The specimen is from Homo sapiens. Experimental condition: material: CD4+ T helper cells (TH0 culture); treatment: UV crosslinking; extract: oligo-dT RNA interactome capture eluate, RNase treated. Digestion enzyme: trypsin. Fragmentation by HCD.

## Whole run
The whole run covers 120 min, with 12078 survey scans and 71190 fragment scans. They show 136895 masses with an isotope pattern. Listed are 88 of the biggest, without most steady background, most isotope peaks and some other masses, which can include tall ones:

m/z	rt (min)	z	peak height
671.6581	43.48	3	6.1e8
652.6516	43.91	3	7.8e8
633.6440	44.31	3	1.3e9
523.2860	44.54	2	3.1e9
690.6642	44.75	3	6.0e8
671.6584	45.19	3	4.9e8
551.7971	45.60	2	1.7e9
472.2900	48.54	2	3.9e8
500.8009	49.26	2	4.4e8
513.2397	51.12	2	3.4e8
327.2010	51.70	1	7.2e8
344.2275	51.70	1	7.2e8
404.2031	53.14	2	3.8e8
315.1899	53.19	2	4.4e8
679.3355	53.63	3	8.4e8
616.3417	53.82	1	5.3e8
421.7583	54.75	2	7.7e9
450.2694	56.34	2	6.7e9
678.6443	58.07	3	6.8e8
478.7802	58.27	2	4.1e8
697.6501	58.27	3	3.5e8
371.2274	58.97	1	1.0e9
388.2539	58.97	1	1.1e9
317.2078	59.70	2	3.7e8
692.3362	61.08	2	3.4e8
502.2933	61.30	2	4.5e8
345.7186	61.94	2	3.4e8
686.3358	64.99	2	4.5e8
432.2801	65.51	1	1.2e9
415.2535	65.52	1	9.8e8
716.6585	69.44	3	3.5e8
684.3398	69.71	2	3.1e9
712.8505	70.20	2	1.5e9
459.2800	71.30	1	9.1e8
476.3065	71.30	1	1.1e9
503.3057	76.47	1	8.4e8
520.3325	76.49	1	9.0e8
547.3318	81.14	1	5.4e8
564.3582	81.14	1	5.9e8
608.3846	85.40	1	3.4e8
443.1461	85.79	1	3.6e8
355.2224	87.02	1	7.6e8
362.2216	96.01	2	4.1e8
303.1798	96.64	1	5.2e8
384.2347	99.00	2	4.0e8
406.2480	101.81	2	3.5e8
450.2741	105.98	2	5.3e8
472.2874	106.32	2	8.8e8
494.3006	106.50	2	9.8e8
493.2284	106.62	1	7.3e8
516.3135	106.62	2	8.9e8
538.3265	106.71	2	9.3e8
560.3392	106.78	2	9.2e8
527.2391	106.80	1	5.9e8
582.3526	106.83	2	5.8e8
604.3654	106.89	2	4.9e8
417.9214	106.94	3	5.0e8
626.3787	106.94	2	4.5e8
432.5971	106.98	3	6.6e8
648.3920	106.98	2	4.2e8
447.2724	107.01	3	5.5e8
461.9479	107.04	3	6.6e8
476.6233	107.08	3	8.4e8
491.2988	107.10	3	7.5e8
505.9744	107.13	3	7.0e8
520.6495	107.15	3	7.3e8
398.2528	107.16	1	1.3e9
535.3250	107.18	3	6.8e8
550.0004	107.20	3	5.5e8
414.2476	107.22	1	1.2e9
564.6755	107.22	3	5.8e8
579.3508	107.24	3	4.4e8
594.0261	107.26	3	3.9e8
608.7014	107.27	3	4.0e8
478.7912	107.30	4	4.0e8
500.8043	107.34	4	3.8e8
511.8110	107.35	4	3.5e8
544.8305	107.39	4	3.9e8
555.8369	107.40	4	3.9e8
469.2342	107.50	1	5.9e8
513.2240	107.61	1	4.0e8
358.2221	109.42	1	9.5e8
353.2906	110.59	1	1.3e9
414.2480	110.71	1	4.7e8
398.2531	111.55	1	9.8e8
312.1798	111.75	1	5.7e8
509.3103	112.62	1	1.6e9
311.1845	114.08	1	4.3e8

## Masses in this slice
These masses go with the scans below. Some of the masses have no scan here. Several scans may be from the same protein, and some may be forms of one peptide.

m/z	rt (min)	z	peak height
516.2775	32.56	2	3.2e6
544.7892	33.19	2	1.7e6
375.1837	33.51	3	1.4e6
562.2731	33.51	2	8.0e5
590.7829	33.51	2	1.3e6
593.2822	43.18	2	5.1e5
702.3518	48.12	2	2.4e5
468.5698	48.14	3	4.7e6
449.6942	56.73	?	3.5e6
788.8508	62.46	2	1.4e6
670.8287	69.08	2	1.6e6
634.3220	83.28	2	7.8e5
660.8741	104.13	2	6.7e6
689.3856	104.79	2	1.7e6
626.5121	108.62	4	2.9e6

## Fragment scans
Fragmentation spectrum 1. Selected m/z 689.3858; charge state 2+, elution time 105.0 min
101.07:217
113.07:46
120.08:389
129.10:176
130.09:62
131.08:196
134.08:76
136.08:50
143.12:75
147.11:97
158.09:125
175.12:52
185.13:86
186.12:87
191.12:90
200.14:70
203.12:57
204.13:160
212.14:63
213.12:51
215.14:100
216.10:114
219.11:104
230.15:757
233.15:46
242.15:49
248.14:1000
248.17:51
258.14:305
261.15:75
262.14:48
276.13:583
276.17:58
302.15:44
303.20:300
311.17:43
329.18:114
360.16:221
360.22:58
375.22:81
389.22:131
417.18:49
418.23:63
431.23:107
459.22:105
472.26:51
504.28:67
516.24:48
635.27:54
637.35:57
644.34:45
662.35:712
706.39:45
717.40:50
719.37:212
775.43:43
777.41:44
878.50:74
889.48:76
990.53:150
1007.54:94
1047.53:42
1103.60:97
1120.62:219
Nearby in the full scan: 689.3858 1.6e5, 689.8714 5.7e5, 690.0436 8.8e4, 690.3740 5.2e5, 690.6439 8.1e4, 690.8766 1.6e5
Explained peaks: 147.11 -> y1 +K; 262.14 -> y2 +D; 375.22 -> y3 +L; 637.35 -> y5 +YV; 878.50 -> y7 +LQ; 1007.54 -> y8 +E; 1120.62 -> y9 +L; 258.14 -> b2 +[Carbamidomethyl]-TV; 129.10 -> y1-H2O; 130.09 -> y1-NH3; 1103.60 -> y9-NH3; 131.08 -> a1; 230.15 -> a2; 504.28 -> internal LQYV; 101.07 -> immonium Q; 136.08 -> immonium Y
Best candidate: [Carbamidomethyl]-TVLELQYVLDK
Reliability: 0.45
From: Caprin-1 (CAPRIN1, Q14444), if the peptide is right

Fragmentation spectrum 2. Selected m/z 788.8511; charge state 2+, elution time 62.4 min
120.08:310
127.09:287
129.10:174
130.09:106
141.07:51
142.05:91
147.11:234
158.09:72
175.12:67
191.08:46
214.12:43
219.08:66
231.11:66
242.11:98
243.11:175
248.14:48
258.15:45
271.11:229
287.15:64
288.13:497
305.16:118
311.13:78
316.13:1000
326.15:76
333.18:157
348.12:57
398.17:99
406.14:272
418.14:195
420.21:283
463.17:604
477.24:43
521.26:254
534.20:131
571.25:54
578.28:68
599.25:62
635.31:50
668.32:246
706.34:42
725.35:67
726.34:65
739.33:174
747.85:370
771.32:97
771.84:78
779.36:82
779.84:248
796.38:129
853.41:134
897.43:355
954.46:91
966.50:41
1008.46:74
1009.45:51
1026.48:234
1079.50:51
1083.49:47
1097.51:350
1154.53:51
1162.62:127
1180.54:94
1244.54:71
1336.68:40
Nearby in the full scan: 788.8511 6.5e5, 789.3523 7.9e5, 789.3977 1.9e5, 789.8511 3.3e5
Explained peaks: 147.11 -> y1 +K; 333.18 -> y3 +GE; 420.21 -> y4 +S; 521.26 -> y5 +T; 668.32 -> y6 +F; 796.38 -> y7 +Q; 897.43 -> y8 +T; 1026.48 -> y9 +E; 1097.51 -> y10 +A; 1244.54 -> b10; 129.10 -> y1-H2O; 130.09 -> y1-NH3; 258.15 -> y2-H2O; 326.15 -> y6-NH3^2; 779.36 -> y7-NH3; 1008.46 -> y9-H2O; 1009.45 -> y9-NH3; 1079.50 -> y10-H2O; 1180.54 -> y11-CH4SO; 316.13 -> b2-NH3; 463.17 -> b3-NH3; 534.20 -> b4-NH3; 158.09 -> a1; 305.16 -> a2; 779.84 -> parent-H2O^2; 191.08 -> internal M[Oxidation]A-CO; 219.08 -> internal M[Oxidation]A; 348.12 -> internal M[Oxidation]AE; 120.08 -> immonium F
Best candidate: [Carbamidomethyl]-QFM[Oxidation]AETQFTSGEK
Reliability: 0.50
From: Caprin-1 (CAPRIN1, Q14444), if the peptide is right

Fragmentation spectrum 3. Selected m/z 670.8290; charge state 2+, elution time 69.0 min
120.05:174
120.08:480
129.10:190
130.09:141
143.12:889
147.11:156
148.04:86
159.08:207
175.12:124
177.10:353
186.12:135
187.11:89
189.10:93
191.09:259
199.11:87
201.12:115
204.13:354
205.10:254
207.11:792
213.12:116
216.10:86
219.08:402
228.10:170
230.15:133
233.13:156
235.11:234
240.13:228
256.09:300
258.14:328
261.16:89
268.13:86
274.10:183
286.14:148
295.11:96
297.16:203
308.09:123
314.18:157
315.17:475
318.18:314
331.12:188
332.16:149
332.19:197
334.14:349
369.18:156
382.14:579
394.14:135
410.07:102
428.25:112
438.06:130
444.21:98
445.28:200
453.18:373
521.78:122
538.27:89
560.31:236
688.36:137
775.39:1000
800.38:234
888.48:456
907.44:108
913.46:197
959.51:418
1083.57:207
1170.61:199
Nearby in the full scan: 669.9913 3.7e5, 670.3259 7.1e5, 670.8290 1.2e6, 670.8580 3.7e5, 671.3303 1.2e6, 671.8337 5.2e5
Explained peaks: -
Best candidate: none found

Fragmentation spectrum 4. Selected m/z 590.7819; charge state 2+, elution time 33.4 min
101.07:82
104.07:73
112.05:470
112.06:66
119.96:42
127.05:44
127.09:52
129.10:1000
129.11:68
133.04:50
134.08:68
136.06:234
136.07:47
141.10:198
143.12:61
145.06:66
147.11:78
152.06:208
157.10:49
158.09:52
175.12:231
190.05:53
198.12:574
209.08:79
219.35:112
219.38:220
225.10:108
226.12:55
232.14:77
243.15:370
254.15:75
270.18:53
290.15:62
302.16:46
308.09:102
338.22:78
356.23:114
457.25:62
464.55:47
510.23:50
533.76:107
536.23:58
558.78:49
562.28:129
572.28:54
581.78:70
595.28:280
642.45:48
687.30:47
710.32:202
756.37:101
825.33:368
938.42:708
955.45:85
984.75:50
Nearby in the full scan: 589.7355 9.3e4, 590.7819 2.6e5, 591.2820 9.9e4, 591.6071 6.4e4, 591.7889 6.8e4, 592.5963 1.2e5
Explained peaks: 175.12 -> y1 +R; 595.28 -> y4 +YQE; 710.32 -> y5 +D; 825.33 -> y6 +D; 938.42 -> y7 +L; 533.76 -> y8^2 +K; 243.15 -> b2 +[Carbamidomethyl]-GK; 356.23 -> b3 +L; 158.09 -> y1-NH3; 226.12 -> b2-NH3; 338.22 -> b3-H2O; 581.78 -> parent-H2O^2; 101.07 -> immonium Q; 129.11 -> immonium R; 136.07 -> immonium Y
Best candidate: [Carbamidomethyl]-GKLDDYQER
Reliability: 0.50
Alternative assignments: GK[Carbamidomethyl]LDDYQER (prob. 0.20)
Too few site-determining ions to place the modification firmly.
From: Caprin-1 (CAPRIN1, Q14444), if the peptide is right

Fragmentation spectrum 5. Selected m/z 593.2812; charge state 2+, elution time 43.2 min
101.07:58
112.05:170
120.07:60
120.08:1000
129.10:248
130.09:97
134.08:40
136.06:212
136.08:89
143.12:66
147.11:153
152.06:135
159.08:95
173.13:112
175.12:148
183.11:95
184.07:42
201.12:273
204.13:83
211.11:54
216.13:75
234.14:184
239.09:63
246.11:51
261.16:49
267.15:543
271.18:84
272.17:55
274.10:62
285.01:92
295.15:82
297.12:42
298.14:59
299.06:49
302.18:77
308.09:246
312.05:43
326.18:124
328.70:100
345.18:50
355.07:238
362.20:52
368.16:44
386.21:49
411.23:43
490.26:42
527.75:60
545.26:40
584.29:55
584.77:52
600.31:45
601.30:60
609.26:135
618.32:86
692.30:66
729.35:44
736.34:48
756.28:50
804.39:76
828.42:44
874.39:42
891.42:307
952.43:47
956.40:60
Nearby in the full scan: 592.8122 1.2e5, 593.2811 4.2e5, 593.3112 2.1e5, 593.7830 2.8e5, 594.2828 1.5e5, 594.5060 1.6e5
Explained peaks: 147.11 -> y1 +K; 234.14 -> y2 +S; 362.20 -> y3 +Q; 490.26 -> y4 +Q; 618.32 -> y5 +Q; 804.39 -> y6 +E[Carbamidomethyl]; 891.42 -> y7 +S; 295.15 -> b2 +FF; 952.43 -> b7; 129.10 -> y1-H2O; 130.09 -> y1-NH3; 216.13 -> y2-H2O; 345.18 -> y3-NH3; 600.31 -> y5-H2O; 601.30 -> y5-NH3; 874.39 -> y7-NH3; 267.15 -> a2; 584.29 -> parent-H2O^2; 584.77 -> parent-NH3^2; 246.11 -> internal SE[Carbamidomethyl]-CO; 274.10 -> internal SE[Carbamidomethyl]; 101.07 -> immonium Q; 120.08 -> immonium F
Best candidate: FFSE[Carbamidomethyl]QQQSK
Reliability: 0.90
From: Protein PRRC2C (PRRC2C, Q9Y520)

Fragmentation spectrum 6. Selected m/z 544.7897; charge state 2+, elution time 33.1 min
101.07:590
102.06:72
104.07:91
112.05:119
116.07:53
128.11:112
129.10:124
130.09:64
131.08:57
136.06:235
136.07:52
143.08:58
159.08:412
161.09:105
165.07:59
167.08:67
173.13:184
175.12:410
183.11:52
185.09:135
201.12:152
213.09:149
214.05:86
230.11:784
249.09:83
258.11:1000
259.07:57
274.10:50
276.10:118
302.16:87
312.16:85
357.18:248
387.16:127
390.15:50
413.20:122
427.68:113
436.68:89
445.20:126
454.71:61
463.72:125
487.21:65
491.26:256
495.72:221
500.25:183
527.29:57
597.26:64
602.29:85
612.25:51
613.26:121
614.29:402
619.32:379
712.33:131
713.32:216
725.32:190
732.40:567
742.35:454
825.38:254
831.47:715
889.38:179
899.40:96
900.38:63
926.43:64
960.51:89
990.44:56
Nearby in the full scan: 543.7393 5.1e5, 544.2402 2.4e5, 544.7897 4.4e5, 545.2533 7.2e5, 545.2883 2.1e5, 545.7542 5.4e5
Explained peaks: 175.12 -> y1 +R; 491.26 -> y4 +STQ; 619.32 -> y5 +Q; 732.40 -> y6 +L; 831.47 -> y7 +V; 960.51 -> y8 +E; 258.11 -> b2 +[Carbamidomethyl]-AE; 357.18 -> b3 +V; 602.29 -> y5-NH3; 101.07 -> a1; 230.11 -> a2; 102.06 -> immonium E
Best candidate: [Carbamidomethyl]-AEVLQSTQR
Reliability: 0.70
Alternative assignments: AE[Carbamidomethyl]VLQSTQR (prob. 0.15)
Too few site-determining ions to place the modification firmly.
From: Protein PRRC2C (PRRC2C, Q9Y520)

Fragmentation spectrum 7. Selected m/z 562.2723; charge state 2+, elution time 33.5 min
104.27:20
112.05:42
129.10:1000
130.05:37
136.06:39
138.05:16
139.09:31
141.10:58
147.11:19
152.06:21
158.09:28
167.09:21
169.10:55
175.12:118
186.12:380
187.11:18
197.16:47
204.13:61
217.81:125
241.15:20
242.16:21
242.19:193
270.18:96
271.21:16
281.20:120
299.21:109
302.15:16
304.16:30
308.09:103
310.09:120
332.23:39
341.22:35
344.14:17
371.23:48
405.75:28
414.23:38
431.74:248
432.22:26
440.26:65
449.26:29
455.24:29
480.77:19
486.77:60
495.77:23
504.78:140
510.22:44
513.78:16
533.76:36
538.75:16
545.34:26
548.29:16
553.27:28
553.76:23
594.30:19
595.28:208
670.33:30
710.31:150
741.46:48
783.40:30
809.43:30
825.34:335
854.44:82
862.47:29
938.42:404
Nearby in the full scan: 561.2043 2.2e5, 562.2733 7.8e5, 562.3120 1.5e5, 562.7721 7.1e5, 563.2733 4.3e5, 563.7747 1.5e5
Explained peaks: 175.12 -> y1 +R; 304.16 -> y2 +E; 432.22 -> y3 +Q; 595.28 -> y4 +Y; 710.31 -> y5 +D; 825.34 -> y6 +D; 938.42 -> y7 +L; 533.76 -> y8^2 +K; 186.12 -> b2 +GK; 299.21 -> b3 +L; 414.23 -> b4 +D; 158.09 -> y1-NH3; 169.10 -> b2-NH3; 281.20 -> b3-H2O; 271.21 -> a3; 553.27 -> parent-H2O^2; 553.76 -> parent-NH3^2; 344.14 -> internal LDD
Best candidate: GKLDDYQER
Reliability: 0.99
From: Caprin-1 (CAPRIN1, Q14444)

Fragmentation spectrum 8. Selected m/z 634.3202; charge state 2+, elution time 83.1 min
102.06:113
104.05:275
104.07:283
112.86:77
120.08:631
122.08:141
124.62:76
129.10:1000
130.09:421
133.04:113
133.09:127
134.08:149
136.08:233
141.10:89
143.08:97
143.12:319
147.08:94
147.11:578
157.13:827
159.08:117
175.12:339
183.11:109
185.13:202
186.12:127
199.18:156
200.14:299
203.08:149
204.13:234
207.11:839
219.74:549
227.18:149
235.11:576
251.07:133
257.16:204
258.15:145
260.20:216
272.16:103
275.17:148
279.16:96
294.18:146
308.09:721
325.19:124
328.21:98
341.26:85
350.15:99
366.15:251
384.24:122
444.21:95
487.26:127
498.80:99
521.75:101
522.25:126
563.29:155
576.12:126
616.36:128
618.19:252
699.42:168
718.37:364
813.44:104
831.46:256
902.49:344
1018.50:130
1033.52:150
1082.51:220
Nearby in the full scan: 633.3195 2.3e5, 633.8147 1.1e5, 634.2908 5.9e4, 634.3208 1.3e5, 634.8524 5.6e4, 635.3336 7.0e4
Explained peaks: 147.11 -> y1 +K; 275.17 -> y2 +Q; 718.37 -> y6; 831.46 -> y7 +L; 902.49 -> y8 +A; 1033.52 -> y9 +M; 235.11 -> b2 +SF; 366.15 -> b3 +M; 129.10 -> y1-H2O; 130.09 -> y1-NH3; 257.16 -> y2-H2O; 258.15 -> y2-NH3; 813.44 -> y7-H2O; 207.11 -> a2; 444.21 -> internal LSQD; 104.05 -> immonium M; 120.08 -> immonium F
Best candidate: SFMALSQDIQK
Reliability: 0.99
From: Caprin-1 (CAPRIN1, Q14444)

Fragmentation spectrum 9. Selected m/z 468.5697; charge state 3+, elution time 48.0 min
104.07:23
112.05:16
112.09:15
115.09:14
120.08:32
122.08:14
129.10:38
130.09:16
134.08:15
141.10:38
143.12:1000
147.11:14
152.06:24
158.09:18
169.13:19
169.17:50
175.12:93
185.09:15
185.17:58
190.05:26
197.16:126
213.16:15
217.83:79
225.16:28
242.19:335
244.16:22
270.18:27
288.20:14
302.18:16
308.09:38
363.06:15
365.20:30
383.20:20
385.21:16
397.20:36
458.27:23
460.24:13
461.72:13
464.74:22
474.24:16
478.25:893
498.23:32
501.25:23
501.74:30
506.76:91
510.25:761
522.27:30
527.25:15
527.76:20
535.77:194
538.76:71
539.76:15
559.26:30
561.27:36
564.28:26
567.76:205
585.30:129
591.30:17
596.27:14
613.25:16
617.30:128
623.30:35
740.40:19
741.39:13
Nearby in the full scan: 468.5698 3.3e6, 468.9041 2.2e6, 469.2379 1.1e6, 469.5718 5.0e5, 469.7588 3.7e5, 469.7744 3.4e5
Explained peaks: 175.12 -> y1 +R; 288.20 -> y2 +L; 522.27 -> y4 +M[Oxidation]S; 397.20 -> y6^2 +RD; 461.72 -> y7^2 +E; 510.25 -> y8^2 +P; 567.76 -> y9^2 +D; 617.30 -> y10^2 +V; 270.18 -> b2 +[Carbamidomethyl]-LV; 385.21 -> b3 +D; 158.09 -> y1-NH3; 458.27 -> y4-CH4SO; 365.20 -> y6-CH4SO^2; 478.25 -> y8-CH4SO^2; 501.25 -> y8-H2O^2; 501.74 -> y8-NH3^2; 535.77 -> y9-CH4SO^2; 559.26 -> y9-NH3^2; 585.30 -> y10-CH4SO^2; 143.12 -> a1; 242.19 -> a2; 383.20 -> internal PER; 498.23 -> internal DPER; 112.09 -> immonium R-NH3
Best candidate: [Carbamidomethyl]-LVDPERDM[Oxidation]SLR
Reliability: 0.90
From: Caprin-1 (CAPRIN1, Q14444)

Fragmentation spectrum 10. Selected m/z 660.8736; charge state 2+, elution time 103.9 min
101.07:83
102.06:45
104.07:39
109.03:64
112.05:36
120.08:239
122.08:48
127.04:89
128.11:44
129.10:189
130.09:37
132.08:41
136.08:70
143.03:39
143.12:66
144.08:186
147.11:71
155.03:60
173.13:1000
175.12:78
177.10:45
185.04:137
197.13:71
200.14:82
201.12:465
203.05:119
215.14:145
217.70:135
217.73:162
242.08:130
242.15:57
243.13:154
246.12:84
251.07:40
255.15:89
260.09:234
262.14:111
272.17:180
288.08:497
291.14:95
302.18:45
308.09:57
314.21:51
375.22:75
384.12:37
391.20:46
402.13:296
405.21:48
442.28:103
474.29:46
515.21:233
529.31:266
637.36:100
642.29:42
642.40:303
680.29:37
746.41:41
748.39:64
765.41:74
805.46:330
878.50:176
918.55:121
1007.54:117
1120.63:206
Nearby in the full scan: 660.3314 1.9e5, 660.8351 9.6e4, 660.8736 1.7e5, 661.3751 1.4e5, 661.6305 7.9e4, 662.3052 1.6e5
Explained peaks: 147.11 -> y1 +K; 262.14 -> y2 +D; 375.22 -> y3 +L; 474.29 -> y4 +V; 637.36 -> y5 +Y; 765.41 -> y6 +Q; 878.50 -> y7 +L; 1007.54 -> y8 +E; 1120.63 -> y9 +L; 201.12 -> b2 +TV; 314.21 -> b3 +L; 129.10 -> y1-H2O; 130.09 -> y1-NH3; 748.39 -> y6-NH3; 173.13 -> a2; 391.20 -> internal QYV; 405.21 -> internal LQY; 101.07 -> immonium Q; 102.06 -> immonium E; 136.08 -> immonium Y
Best candidate: TVLELQYVLDK
Reliability: 0.99
From: Caprin-1 (CAPRIN1, Q14444)

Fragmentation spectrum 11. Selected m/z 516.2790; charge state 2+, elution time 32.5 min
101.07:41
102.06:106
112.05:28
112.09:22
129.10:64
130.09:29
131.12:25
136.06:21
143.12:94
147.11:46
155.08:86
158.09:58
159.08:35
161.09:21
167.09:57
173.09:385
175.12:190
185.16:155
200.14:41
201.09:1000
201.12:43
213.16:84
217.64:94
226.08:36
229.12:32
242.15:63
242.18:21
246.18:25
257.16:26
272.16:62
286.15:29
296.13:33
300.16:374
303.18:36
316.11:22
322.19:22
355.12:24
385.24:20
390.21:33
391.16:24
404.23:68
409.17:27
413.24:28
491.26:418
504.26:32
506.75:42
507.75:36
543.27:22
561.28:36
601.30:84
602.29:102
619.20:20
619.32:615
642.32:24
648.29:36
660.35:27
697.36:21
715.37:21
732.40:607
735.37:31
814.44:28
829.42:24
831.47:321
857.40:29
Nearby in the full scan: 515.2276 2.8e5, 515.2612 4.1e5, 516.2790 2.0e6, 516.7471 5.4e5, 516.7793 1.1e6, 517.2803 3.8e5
Explained peaks: 175.12 -> y1 +R; 303.18 -> y2 +Q; 404.23 -> y3 +T; 491.26 -> y4 +S; 619.32 -> y5 +Q; 732.40 -> y6 +L; 831.47 -> y7 +V; 201.09 -> b2 +AE; 300.16 -> b3 +V; 413.24 -> b4 +L; 158.09 -> y1-NH3; 286.15 -> y2-NH3; 601.30 -> y5-H2O; 602.29 -> y5-NH3; 715.37 -> y6-NH3; 814.44 -> y7-NH3; 173.09 -> a2; 272.16 -> a3; 385.24 -> a4; 185.16 -> internal VL-CO; 201.12 -> internal EV-CO; 213.16 -> internal VL; 229.12 -> internal EV; 242.15 -> internal LQ; 101.07 -> immonium Q; 102.06 -> immonium E; 112.09 -> immonium R-NH3
Best candidate: AEVLQSTQR
Reliability: 0.99
From: Protein PRRC2C (PRRC2C, Q9Y520)

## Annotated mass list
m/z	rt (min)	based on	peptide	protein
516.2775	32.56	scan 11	AEVLQSTQR	PRRC2C
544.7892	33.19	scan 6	[Carbamidomethyl]-AEVLQSTQR (site uncertain)	PRRC2C
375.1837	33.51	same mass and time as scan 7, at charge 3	GKLDDYQER	CAPRIN1
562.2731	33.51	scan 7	GKLDDYQER	CAPRIN1
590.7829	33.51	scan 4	[Carbamidomethyl]-GKLDDYQER (uncertain)	CAPRIN1, if the peptide is right
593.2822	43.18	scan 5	FFSE[Carbamidomethyl]QQQSK	PRRC2C
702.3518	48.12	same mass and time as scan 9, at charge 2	[Carbamidomethyl]-LVDPERDM[Oxidation]SLR	CAPRIN1
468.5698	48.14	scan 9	[Carbamidomethyl]-LVDPERDM[Oxidation]SLR	CAPRIN1
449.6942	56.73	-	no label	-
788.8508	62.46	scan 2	[Carbamidomethyl]-QFM[Oxidation]AETQFTSGEK (uncertain)	CAPRIN1, if the peptide is right
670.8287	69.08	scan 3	no label	-
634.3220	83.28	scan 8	SFMALSQDIQK	CAPRIN1
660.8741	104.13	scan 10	TVLELQYVLDK	CAPRIN1
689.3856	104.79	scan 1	[Carbamidomethyl]-TVLELQYVLDK (only a guess)	CAPRIN1, if the peptide is right
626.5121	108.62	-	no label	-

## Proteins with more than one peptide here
- Scans 5, 6 and 11: 2 peptides of Protein PRRC2C (PRRC2C, Q9Y520). These scans cover residues 2815-2832 of its 2896 residues.
- Scans 7, 8, 9 and 10: 4 peptides of Caprin-1 (CAPRIN1, Q14444). These scans cover residues 73-81, 115-125, 148-158 and 192-202 of its 709 residues. Scans 1, 2 and 4 may belong here too.